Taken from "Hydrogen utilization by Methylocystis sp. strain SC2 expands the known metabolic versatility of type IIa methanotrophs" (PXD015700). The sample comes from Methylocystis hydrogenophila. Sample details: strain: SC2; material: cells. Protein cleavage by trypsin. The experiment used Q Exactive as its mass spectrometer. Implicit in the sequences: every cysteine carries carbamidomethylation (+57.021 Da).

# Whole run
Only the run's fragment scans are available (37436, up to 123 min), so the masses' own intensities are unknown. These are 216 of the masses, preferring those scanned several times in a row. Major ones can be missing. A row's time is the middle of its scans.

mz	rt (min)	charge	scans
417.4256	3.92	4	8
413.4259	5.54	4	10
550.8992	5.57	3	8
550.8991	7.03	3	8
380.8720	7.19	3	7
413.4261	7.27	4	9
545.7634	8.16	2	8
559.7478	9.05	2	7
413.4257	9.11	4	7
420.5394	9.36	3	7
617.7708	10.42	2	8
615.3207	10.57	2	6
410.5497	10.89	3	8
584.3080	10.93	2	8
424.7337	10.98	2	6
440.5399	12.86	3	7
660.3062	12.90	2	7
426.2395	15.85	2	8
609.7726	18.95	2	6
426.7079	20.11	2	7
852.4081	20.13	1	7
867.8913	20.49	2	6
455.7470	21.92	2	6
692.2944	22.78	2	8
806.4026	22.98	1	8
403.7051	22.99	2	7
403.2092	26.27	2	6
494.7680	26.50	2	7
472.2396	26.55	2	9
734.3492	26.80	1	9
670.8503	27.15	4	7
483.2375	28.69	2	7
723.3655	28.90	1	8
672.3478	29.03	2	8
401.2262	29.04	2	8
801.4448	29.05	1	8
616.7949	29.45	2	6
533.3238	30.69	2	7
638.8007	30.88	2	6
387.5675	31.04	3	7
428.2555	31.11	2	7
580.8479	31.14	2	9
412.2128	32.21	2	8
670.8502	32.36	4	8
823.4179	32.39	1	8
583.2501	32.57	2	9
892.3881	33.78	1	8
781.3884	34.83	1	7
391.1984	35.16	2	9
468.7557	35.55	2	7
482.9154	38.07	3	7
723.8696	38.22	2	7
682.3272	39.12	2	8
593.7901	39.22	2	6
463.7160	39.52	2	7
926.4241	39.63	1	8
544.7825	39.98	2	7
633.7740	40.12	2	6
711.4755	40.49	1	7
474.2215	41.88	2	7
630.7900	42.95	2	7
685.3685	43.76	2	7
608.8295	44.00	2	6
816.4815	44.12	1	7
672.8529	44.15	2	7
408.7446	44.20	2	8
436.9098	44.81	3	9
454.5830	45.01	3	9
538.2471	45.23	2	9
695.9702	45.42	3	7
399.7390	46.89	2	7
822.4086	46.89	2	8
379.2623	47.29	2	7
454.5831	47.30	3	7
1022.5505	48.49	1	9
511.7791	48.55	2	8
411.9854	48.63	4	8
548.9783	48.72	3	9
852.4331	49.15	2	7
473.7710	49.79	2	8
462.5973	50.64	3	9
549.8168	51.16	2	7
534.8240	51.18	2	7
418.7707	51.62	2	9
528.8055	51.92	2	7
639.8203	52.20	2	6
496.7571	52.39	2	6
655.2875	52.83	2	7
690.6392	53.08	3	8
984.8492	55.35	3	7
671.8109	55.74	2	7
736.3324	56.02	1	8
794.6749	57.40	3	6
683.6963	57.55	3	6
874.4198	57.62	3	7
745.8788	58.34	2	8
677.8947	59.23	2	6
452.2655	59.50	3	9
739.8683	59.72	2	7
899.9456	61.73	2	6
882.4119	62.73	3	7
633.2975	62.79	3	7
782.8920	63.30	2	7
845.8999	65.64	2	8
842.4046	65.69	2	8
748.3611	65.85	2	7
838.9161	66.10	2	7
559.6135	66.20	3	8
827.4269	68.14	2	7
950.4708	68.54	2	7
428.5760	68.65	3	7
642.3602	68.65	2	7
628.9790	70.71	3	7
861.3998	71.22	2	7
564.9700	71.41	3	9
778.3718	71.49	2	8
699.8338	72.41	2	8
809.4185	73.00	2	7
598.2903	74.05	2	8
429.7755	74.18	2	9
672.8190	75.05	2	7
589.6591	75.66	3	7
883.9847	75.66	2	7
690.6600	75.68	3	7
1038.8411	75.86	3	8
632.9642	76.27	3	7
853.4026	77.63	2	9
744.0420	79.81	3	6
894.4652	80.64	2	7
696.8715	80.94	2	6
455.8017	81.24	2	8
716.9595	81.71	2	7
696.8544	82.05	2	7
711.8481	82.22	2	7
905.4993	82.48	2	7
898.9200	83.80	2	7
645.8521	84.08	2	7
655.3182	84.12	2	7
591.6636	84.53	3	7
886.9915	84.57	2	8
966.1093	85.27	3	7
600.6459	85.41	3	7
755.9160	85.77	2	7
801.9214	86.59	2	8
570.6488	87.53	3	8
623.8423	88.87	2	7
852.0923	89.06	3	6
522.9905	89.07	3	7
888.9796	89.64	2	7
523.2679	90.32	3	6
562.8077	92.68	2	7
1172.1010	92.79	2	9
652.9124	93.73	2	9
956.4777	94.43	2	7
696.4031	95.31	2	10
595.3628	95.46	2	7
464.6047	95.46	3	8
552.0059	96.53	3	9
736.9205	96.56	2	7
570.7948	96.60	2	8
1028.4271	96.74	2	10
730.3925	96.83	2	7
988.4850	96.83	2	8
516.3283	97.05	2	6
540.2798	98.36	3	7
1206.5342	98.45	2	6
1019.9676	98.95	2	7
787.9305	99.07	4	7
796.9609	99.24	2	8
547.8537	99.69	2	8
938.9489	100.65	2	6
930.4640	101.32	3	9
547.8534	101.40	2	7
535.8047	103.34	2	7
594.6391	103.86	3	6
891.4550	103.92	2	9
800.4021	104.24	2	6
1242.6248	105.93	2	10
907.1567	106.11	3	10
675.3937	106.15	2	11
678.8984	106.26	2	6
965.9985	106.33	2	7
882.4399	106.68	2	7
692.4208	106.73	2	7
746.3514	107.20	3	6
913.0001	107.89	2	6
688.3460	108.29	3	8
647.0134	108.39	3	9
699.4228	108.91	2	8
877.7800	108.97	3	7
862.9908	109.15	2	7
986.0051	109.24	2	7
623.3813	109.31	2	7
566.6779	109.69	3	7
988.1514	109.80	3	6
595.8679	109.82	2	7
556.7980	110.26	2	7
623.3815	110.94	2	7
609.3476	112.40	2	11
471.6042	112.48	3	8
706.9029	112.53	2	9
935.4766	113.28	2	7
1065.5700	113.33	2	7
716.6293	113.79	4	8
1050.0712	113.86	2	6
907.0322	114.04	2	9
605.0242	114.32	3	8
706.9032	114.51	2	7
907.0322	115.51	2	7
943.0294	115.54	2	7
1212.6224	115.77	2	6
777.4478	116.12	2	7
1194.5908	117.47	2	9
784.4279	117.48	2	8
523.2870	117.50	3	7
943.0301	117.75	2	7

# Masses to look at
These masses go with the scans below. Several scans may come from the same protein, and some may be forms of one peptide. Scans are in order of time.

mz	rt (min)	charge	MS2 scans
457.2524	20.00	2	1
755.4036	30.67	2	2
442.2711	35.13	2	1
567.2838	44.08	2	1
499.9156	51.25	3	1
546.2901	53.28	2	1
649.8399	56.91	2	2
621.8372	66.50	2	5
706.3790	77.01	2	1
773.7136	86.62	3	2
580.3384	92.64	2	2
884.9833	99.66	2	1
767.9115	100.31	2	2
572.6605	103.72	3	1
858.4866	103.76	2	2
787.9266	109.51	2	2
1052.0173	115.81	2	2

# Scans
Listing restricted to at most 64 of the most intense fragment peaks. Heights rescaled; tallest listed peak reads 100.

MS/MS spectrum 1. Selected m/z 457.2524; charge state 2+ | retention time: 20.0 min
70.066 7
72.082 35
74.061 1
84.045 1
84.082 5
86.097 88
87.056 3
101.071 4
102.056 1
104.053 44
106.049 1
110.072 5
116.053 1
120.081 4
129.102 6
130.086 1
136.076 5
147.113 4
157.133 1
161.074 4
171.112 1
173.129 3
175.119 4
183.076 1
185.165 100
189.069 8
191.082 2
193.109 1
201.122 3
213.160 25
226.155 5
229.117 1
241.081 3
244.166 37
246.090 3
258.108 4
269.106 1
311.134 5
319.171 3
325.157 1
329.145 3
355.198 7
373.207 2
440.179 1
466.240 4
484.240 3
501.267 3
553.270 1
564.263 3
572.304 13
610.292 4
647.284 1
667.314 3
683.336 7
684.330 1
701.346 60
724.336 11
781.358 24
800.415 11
Peak annotations: no assignments
Top candidate: no confident match

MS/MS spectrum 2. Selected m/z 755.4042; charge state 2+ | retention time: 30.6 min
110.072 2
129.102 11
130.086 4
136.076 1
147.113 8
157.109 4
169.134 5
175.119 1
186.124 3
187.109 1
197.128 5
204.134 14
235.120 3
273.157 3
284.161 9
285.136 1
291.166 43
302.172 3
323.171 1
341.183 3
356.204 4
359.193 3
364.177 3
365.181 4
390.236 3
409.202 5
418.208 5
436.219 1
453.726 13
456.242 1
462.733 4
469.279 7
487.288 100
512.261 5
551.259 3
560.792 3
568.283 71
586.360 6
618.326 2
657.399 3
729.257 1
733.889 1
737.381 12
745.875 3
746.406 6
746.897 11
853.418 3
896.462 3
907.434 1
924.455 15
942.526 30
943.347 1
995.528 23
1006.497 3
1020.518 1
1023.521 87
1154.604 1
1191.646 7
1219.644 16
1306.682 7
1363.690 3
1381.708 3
Peak annotations: no assignments
Top candidate: not identified

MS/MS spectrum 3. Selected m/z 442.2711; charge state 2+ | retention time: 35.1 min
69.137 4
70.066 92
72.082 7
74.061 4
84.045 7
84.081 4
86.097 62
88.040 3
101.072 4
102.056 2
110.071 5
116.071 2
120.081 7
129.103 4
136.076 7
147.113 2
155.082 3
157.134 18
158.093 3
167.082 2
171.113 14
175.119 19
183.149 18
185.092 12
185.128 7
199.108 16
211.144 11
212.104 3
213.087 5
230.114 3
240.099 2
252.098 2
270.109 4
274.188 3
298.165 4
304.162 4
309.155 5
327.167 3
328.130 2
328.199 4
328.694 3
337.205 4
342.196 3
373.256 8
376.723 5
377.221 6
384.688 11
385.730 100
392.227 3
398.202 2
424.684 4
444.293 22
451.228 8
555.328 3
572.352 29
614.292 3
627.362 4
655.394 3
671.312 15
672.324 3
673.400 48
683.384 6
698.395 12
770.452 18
Peak annotations: 175.119 y1 | 274.188 y2 | 373.256 y3 | 444.293 y4 | 572.352 y5 | 673.400 y6 | 337.205 y6^2 | 770.452 y7 | 385.730 y7^2 | 211.144 b2 | 158.093 y1-NH3 | 555.328 y5-NH3 | 655.394 y6-H2O | 328.199 y6-H2O^2 | 376.723 y7-H2O^2 | 183.149 a2 | 171.113 internal AV | 199.108 internal PT | 212.104 internal TQ-H2O | 230.114 internal TQ | 309.155 internal PTQ-H2O | 327.167 internal PTQ | 398.202 internal PTQA | 70.066 P immonium | 72.082 V immonium | 74.061 T immonium | 84.045 Q-NH3 immonium | 86.097 L/I immonium | 101.072 Q immonium
Top candidate: LPTQAVVR
P(correct): 99%

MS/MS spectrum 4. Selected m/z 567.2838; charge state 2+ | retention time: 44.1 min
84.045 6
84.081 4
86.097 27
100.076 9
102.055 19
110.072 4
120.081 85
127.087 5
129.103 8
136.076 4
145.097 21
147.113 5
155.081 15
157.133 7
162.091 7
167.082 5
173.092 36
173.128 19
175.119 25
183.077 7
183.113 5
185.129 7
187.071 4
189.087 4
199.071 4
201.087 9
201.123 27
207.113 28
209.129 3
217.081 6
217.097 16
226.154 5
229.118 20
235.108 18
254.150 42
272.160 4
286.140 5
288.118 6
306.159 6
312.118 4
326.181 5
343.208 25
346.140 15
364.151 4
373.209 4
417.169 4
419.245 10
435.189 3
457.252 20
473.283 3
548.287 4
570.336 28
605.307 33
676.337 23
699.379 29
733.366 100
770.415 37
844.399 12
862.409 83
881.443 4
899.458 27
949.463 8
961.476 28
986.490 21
Peak annotations: 175.119 y1 | 306.159 y2 | 419.245 y3 | 548.287 y4 | 605.307 y5 | 733.366 y7 | 862.409 y8 | 961.476 y9 | 173.092 b2 | 272.160 b3 | 844.399 y8-H2O | 155.081 b2-H2O | 254.150 b3-H2O | 145.097 a2 | 173.128 internal TV-CO | 183.113 internal TV-H2O | 187.071 internal EG | 201.123 internal TV | 229.118 internal VE | 286.140 internal VEG | 84.045 E-H2O immonium | 86.097 L/I immonium | 102.055 E immonium
Top candidate: ATVEGAGELMR
P(correct): 99%

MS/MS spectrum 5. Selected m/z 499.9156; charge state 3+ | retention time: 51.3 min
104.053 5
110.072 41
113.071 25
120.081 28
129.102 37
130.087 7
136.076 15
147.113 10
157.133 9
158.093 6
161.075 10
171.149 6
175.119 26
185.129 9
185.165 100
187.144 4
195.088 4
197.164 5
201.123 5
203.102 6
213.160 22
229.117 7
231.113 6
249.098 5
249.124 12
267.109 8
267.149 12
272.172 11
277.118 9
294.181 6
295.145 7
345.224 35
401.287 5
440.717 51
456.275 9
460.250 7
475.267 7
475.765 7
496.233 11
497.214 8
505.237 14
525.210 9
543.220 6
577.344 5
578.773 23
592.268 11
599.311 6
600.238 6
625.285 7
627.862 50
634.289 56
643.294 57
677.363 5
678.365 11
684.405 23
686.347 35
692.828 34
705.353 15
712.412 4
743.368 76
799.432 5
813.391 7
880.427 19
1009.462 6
Peak annotations: 175.119 y1 | 345.224 y3 | 460.250 y4 | 686.347 y6 | 743.368 y7 | 880.427 y8 | 440.717 y8^2 | 1009.462 y9 | 505.237 y9^2 | 578.773 y10^2 | 643.294 y11^2 | 692.828 y12^2 | 213.160 b2 | 158.093 y1-NH3 | 496.233 y9-H2O^2 | 634.289 y11-H2O^2 | 185.165 a2 | 195.088 internal HG | 201.123 internal VE-CO | 229.117 internal VE | 249.098 internal EH-H2O | 249.124 internal EF-CO | 267.109 internal EH | 277.118 internal EF | 543.220 internal EFEH | 110.072 H immonium | 120.081 F immonium
Top candidate: LVEFEHGPEDGLR
P(correct): 99%

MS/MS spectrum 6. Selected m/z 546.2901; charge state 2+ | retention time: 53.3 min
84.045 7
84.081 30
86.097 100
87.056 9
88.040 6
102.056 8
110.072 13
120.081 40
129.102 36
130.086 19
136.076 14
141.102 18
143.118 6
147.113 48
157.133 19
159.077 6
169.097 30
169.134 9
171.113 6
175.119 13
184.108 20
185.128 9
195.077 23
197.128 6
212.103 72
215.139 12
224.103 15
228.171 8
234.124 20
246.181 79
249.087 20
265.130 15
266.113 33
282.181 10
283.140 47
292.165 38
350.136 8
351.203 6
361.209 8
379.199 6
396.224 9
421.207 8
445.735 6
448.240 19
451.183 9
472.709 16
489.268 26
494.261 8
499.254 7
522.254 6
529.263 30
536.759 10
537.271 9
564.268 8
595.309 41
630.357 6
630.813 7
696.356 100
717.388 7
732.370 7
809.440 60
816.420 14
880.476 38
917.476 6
Peak annotations: 147.113 y1 | 246.181 y2 | 361.209 y3 | 448.240 y4 | 595.309 y5 | 696.356 y6 | 809.440 y7 | 880.476 y8 | 489.268 y9^2 | 212.103 b2 | 283.140 b3 | 396.224 b4 | 129.102 y1-H2O | 130.086 y1-NH3 | 228.171 y2-H2O | 195.077 b2-NH3 | 265.130 b3-H2O | 266.113 b3-NH3 | 379.199 b4-NH3 | 87.056 a1 | 184.108 a2 | 141.102 internal PA-CO | 157.133 internal AI-CO | 169.097 internal PA | 185.128 internal AI | 197.128 internal IT-H2O | 215.139 internal IT | 282.181 internal PAI | 350.136 internal FSD | 451.183 internal TFSD | 84.081 K-NH3 immonium | 86.097 L/I immonium | 88.040 D immonium | 120.081 F immonium
Top candidate: NPAITFSDVK
P(correct): 99%

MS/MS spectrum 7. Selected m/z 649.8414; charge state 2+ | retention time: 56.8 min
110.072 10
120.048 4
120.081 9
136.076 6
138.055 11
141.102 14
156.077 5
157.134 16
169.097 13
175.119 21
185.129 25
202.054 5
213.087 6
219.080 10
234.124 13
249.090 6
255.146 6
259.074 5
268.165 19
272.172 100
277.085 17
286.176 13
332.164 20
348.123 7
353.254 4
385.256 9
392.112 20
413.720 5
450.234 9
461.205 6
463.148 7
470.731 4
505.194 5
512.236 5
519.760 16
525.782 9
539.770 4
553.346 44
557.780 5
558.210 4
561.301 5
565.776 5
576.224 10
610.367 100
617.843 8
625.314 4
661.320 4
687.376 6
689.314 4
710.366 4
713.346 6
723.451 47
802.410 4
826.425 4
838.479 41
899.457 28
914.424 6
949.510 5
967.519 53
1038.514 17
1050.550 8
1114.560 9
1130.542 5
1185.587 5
Peak annotations: no assignments
Top candidate: unknown

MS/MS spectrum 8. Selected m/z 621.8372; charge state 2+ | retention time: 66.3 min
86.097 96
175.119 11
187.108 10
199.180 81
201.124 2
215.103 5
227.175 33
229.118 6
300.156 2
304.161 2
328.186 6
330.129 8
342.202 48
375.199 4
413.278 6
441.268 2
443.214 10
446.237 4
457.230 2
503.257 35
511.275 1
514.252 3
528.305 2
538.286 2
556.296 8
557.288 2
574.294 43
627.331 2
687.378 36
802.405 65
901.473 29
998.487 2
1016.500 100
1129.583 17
Peak annotations: 175.119 y1 | 304.161 y2 | 375.199 y3 | 446.237 y4 | 503.257 y5 | 574.294 y6 | 687.378 y7 | 802.405 y8 | 901.473 y9 | 1016.500 y10 | 1129.583 y11 | 227.175 b2 | 342.202 b3 | 441.268 b4 | 556.296 b5 | 998.487 y10-H2O | 538.286 b5-H2O | 199.180 a2 | 413.278 a4 | 528.305 a5 | 187.108 internal DV-CO | 201.124 internal LD-CO | 215.103 internal DV | 229.118 internal LD | 300.156 internal DLA | 328.186 internal LDV | 330.129 internal DVD | 443.214 internal LDVD | 86.097 L/I immonium
Top candidate: ILDVDLAGAAER
P(correct): 99%

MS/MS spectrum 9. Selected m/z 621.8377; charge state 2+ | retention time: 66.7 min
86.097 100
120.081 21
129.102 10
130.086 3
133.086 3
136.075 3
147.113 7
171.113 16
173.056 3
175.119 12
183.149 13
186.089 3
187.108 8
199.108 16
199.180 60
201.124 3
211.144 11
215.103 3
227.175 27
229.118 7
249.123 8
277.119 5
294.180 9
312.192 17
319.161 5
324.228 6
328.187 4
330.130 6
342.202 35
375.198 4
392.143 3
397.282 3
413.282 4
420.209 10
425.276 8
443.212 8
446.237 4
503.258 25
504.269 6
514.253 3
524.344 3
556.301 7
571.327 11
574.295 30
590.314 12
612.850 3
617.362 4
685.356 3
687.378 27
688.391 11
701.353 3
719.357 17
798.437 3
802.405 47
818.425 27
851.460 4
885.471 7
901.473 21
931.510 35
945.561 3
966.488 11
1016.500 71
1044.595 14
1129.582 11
Same precursor as scan 8 and at about the same time. The peaks in common include scan 8's y4, y5, y6, y7, y8, y9, y10 and y11.
Peak annotations: 175.119 y1 | 375.198 y3 | 446.237 y4 | 503.258 y5 | 574.295 y6 | 687.378 y7 | 802.405 y8 | 901.473 y9 | 1016.500 y10 | 1129.582 y11 | 227.175 b2 | 342.202 b3 | 556.301 b5 | 199.180 a2 | 187.108 internal DV-CO | 201.124 internal LD-CO | 215.103 internal DV | 229.118 internal LD | 328.187 internal LDV | 330.130 internal DVD | 443.212 internal LDVD | 86.097 L/I immonium
Top candidate: ILDVDLAGAAER
P(correct): 99%
Probably co-isolated: TPLIISGAIDDK/2 at m/z 621.85, with 147.113 y1 | 199.108 b2 | 312.192 b3 | 425.276 b4 | 818.425 y8 | 931.510 y9 | 1044.595 y10

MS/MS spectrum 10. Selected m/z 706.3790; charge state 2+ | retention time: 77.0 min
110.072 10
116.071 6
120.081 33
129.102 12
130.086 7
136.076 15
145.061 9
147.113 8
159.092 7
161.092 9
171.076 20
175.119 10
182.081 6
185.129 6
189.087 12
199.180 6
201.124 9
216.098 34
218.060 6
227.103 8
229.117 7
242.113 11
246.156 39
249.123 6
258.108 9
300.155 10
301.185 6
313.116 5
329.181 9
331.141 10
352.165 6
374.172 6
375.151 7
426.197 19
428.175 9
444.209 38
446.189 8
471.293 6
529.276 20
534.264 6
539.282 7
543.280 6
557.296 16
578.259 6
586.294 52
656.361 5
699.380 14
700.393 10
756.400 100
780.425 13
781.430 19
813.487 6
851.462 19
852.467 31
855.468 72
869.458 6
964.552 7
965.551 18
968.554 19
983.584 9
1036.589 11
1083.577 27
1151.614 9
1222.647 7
Peak annotations: 175.119 y1 | 246.156 y2 | 529.276 y5 | 586.294 y6 | 699.380 y7 | 756.400 y8 | 855.468 y9 | 968.554 y10 | 1083.577 y11 | 145.061 b2 | 216.098 b3 | 329.181 b4 | 444.209 b5 | 557.296 b6 | 656.361 b7 | 426.197 b5-H2O | 539.282 b6-H2O | 301.185 a4 | 185.129 internal AL | 201.124 internal LD-CO | 229.117 internal LD | 258.108 internal ADA | 300.155 internal ALD
Top candidate: SGALDIVGLGPADAR
P(correct): 99%

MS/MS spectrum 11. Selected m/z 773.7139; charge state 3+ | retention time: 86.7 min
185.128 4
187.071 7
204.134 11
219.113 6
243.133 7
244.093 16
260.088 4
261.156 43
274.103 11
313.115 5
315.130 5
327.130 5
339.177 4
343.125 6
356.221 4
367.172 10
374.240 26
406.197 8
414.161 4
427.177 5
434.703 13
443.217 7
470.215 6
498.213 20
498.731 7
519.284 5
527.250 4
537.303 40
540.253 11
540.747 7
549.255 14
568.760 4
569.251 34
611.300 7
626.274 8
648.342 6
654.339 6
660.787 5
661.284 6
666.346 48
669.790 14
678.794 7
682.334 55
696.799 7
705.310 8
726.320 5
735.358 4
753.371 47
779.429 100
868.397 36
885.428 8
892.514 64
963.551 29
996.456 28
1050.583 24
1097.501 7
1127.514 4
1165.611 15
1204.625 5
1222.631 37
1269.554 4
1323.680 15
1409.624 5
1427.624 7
Peak annotations: no assignments
Top candidate: no reliable match

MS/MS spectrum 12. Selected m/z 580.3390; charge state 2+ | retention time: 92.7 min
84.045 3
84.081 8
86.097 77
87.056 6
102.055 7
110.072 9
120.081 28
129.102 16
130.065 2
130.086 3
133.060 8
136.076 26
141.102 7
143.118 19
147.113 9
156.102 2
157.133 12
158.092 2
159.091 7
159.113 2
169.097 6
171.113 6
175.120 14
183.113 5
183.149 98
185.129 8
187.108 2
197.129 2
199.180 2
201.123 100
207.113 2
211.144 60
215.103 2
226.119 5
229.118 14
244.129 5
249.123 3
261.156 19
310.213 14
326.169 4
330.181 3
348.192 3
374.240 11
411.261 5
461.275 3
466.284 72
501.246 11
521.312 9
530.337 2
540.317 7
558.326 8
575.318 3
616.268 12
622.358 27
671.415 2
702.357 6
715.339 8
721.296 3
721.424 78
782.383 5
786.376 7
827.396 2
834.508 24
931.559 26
Peak annotations: 147.113 y1 | 261.156 y2 | 374.240 y3 | 521.312 y4 | 622.358 y5 | 721.424 y6 | 834.508 y7 | 931.559 y8 | 466.284 y8^2 | 229.118 b2 | 326.169 b3 | 129.102 y1-H2O | 130.086 y1-NH3 | 244.129 y2-NH3 | 201.123 a2 | 183.149 internal IP-CO | 211.144 internal IP | 249.123 internal TF | 310.213 internal PIV | 330.181 internal VTF-H2O | 348.192 internal VTF | 411.261 internal PIVT | 461.275 internal IVTF | 558.326 internal PIVTF | 671.415 internal PIVTFI | 84.081 K-NH3 immonium | 86.097 L/I immonium | 87.056 N immonium | 120.081 F immonium
Top candidate: DIPIVTFINK
P(correct): 99%

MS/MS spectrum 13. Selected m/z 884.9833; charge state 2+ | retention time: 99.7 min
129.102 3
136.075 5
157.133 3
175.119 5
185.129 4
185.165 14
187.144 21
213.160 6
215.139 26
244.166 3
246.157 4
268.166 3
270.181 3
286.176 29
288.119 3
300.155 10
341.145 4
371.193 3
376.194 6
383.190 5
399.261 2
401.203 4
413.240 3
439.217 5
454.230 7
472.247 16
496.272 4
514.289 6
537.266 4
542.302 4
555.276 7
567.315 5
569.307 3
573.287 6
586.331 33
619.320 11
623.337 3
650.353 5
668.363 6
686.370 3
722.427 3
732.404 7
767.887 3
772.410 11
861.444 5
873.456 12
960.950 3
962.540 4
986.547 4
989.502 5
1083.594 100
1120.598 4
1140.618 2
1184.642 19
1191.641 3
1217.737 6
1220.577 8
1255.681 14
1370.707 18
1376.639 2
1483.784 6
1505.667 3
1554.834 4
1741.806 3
Peak annotations: 175.119 y1 | 376.194 y4 | 586.331 y6 | 772.410 y7 | 873.456 y8 | 986.547 y9 | 1083.594 y10 | 542.302 y10^2 | 1184.642 y11 | 1255.681 y12 | 1370.707 y13 | 1483.784 y14 | 1554.834 y15 | 215.139 b2 | 286.176 b3 | 399.261 b4 | 514.289 b5 | 686.370 b7 | 472.247 y5-NH3 | 569.307 y6-NH3 | 268.166 b3-H2O | 496.272 b5-H2O | 567.315 b6-H2O | 668.363 b7-H2O | 187.144 a2 | 157.133 internal LA-CO | 185.129 internal LA | 288.119 internal DAT | 300.155 internal ALD | 371.193 internal ALDA | 401.203 internal LDAT | 413.240 internal LALD
Top candidate: TLALDATPITWPIGSGR
P(correct): 99%

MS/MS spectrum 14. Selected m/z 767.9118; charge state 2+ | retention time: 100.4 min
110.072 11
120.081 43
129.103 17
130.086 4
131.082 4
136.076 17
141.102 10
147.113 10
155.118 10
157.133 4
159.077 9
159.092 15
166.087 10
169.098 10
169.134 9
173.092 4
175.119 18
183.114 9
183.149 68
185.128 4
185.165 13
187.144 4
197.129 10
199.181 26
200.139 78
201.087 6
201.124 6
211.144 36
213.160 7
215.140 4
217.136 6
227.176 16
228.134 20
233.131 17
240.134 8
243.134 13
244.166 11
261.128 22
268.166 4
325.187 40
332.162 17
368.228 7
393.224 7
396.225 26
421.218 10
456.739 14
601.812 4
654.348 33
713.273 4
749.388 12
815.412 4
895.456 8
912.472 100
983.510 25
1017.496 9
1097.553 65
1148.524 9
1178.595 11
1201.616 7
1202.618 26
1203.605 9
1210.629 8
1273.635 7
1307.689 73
Peak annotations: 175.119 y1 | 393.224 y3 | 815.412 y6 | 912.472 y7 | 456.739 y7^2 | 983.510 y8 | 1097.553 y9 | 1210.629 y10 | 1307.689 y11 | 654.348 y11^2 | 228.134 b2 | 325.187 b3 | 200.139 a2 | 141.102 internal AP-CO | 169.098 internal AP | 183.149 internal IP-CO | 211.144 internal IP | 396.225 internal PINA | 120.081 F immonium
Top candidate: NIPINAPQFFFAR
P(correct): 60%
Could also be: NIPLNAPQFFFAR (35%)

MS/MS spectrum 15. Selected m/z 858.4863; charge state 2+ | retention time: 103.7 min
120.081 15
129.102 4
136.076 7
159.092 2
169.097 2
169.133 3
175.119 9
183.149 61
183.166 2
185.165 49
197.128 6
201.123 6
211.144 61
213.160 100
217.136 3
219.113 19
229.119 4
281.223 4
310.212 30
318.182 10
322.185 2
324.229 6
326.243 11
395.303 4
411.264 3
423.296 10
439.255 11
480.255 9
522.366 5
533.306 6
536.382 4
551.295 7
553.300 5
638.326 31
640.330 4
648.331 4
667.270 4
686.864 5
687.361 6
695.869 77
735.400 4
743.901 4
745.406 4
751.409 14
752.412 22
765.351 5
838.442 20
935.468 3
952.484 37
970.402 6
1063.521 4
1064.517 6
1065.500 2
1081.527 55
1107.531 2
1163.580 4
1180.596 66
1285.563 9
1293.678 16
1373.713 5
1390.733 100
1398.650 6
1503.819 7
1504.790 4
Peak annotations: 175.119 y1 | 322.185 y2 | 480.255 y4 | 551.295 y5 | 638.326 y6 | 751.409 y7 | 838.442 y8 | 952.484 y9 | 1081.527 y10 | 1180.596 y11 | 1293.678 y12 | 1390.733 y13 | 695.869 y13^2 | 1503.819 y14 | 752.412 y14^2 | 213.160 b2 | 326.243 b3 | 423.296 b4 | 536.382 b5 | 1063.521 y10-H2O | 1373.713 y13-NH3 | 686.864 y13-H2O^2 | 687.361 y13-NH3^2 | 743.901 y14-NH3^2 | 185.165 a2 | 395.303 a4 | 183.149 internal LP-CO | 201.123 internal SI | 211.144 internal LP | 219.113 internal AF | 229.119 internal VE | 310.212 internal PIV | 324.229 internal LLP | 439.255 internal PIVE | 553.300 internal PIVEN | 640.330 internal PIVENS | 120.081 F immonium
Top candidate: VLLPIVENSISASAFR
P(correct): 99%

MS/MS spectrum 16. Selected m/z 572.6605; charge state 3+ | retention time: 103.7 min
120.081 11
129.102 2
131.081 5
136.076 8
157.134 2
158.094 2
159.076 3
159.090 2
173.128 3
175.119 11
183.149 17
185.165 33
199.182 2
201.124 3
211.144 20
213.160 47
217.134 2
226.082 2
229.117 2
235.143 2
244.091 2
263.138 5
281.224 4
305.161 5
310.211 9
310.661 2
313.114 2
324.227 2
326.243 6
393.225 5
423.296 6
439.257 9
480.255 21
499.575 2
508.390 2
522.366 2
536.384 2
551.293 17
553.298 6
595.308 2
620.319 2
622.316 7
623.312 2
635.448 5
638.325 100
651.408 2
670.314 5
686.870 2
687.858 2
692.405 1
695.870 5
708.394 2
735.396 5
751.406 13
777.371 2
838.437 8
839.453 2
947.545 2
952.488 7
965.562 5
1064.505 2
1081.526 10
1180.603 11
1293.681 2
Same neutral mass as scan 15, in a different charge state and at about the same time. The peaks in common include that scan's y6, y7, y8, y9, y10, y11, y12 and y13^2.
Peak annotations: 175.119 y1 | 393.225 y3 | 480.255 y4 | 551.293 y5 | 638.325 y6 | 751.406 y7 | 838.437 y8 | 952.488 y9 | 1081.526 y10 | 1180.603 y11 | 1293.681 y12 | 695.870 y13^2 | 213.160 b2 | 326.243 b3 | 423.296 b4 | 536.384 b5 | 635.448 b6 | 965.562 b9 | 158.094 y1-NH3 | 305.161 y2-NH3 | 620.319 y6-H2O | 310.661 y6-H2O^2 | 1064.505 y10-NH3 | 686.870 y13-H2O^2 | 947.545 b9-H2O | 185.165 a2 | 131.081 internal SA-CO | 159.076 internal SA | 173.128 internal SI-CO | 183.149 internal LP-CO | 201.124 internal SI | 211.144 internal LP | 226.082 internal EN-H2O | 229.117 internal VE | 244.091 internal EN | 310.211 internal PIV | 324.227 internal LLP | 439.257 internal PIVE | 553.298 internal PIVEN | 120.081 F immonium
Top candidate: VLLPIVENSISASAFR
P(correct): 99%

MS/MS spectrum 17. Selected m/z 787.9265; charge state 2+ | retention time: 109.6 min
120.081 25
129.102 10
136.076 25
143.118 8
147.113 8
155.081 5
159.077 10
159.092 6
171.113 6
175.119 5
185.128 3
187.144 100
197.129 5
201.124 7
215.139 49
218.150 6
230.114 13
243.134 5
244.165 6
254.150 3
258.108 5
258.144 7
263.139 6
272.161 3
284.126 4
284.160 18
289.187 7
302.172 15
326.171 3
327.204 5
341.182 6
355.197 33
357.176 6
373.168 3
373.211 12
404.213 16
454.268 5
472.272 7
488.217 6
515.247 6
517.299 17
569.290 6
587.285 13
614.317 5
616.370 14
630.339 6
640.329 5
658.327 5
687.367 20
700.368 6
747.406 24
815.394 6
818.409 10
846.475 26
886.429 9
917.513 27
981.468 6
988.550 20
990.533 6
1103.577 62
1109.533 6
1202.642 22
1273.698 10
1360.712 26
Peak annotations: 147.113 y1 | 218.150 y2 | 289.187 y3 | 404.213 y4 | 517.299 y5 | 616.370 y6 | 747.406 y7 | 846.475 y8 | 917.513 y9 | 988.550 y10 | 1103.577 y11 | 1202.642 y12 | 1273.698 y13 | 1360.712 y14 | 215.139 b2 | 302.172 b3 | 373.211 b4 | 472.272 b5 | 129.102 y1-H2O | 201.124 y2-NH3 | 272.161 y3-NH3 | 197.129 b2-H2O | 284.160 b3-H2O | 355.197 b4-H2O | 454.268 b5-H2O | 569.290 b6-H2O | 640.329 b7-H2O | 187.144 a2 | 143.118 internal AV-CO | 159.077 internal SA | 171.113 internal AV | 258.108 internal DAA | 258.144 internal SAV | 357.176 internal AVDA
Top candidate: TLSAVDAAVMVIDAAK
P(correct): 99%

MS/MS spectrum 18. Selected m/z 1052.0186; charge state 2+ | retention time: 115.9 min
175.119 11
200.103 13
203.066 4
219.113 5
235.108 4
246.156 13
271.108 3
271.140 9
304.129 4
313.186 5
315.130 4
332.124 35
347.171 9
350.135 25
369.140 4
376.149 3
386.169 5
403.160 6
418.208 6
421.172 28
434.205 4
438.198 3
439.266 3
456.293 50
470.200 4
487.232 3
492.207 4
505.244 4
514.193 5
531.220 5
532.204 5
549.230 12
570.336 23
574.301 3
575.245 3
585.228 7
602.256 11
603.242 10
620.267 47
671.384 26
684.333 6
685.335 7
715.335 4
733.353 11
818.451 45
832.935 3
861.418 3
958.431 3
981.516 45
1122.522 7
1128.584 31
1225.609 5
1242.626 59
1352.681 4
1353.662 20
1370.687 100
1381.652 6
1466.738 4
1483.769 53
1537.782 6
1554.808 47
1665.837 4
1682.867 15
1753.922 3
Peak annotations: no assignments
Top candidate: unassigned

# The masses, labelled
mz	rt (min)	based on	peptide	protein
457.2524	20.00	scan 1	unknown	-
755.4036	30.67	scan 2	unknown	-
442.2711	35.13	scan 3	LPTQAVVR	proC
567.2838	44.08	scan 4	ATVEGAGELMR	proC
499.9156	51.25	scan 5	LVEFEHGPEDGLR	Leucyl aminopeptidase family protein (A0A3G8M268)
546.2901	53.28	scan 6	NPAITFSDVK	prfC
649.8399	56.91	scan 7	unknown	-
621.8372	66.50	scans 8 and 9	ILDVDLAGAAER	Cold-shock protein (A0A9W6GUI4)
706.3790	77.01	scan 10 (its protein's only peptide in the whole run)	SGALDIVGLGPADAR	cobJ (rests on one peptide)
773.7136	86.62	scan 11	unknown	-
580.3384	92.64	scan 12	DIPIVTFINK	prfC
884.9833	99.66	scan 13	TLALDATPITWPIGSGR	prfC
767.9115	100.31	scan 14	NIPINAPQFFFAR (I or L uncertain)	prfC
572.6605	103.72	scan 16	VLLPIVENSISASAFR	Leucyl aminopeptidase family protein (A0A3G8M268)
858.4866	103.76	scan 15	VLLPIVENSISASAFR	Leucyl aminopeptidase family protein (A0A3G8M268)
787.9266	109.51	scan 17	TLSAVDAAVMVIDAAK	prfC
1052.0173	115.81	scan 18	unknown	-

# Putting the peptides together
- Scans 3 and 4: 2 peptides of Pyrroline-5-carboxylate reductase (proC, A0ABX6EFF9, Methylocystis rosea). These scans cover residues 110-117 and 207-217 of its 271 residues.
- Scans 5, 15 and 16: 2 peptides of Leucyl aminopeptidase family protein (EHO51_04565, A0A3G8M268, Methylocystis rosea). These scans cover residues 206-218 and 272-287 of its 462 residues.
- Scans 6, 12, 13, 14 and 17: 5 peptides of Peptide chain release factor 3 (prfC, A0ABX6EKQ2, Methylocystis rosea). These scans cover residues 101-116, 133-142, 160-176, 332-344 and 511-520 of its 527 residues.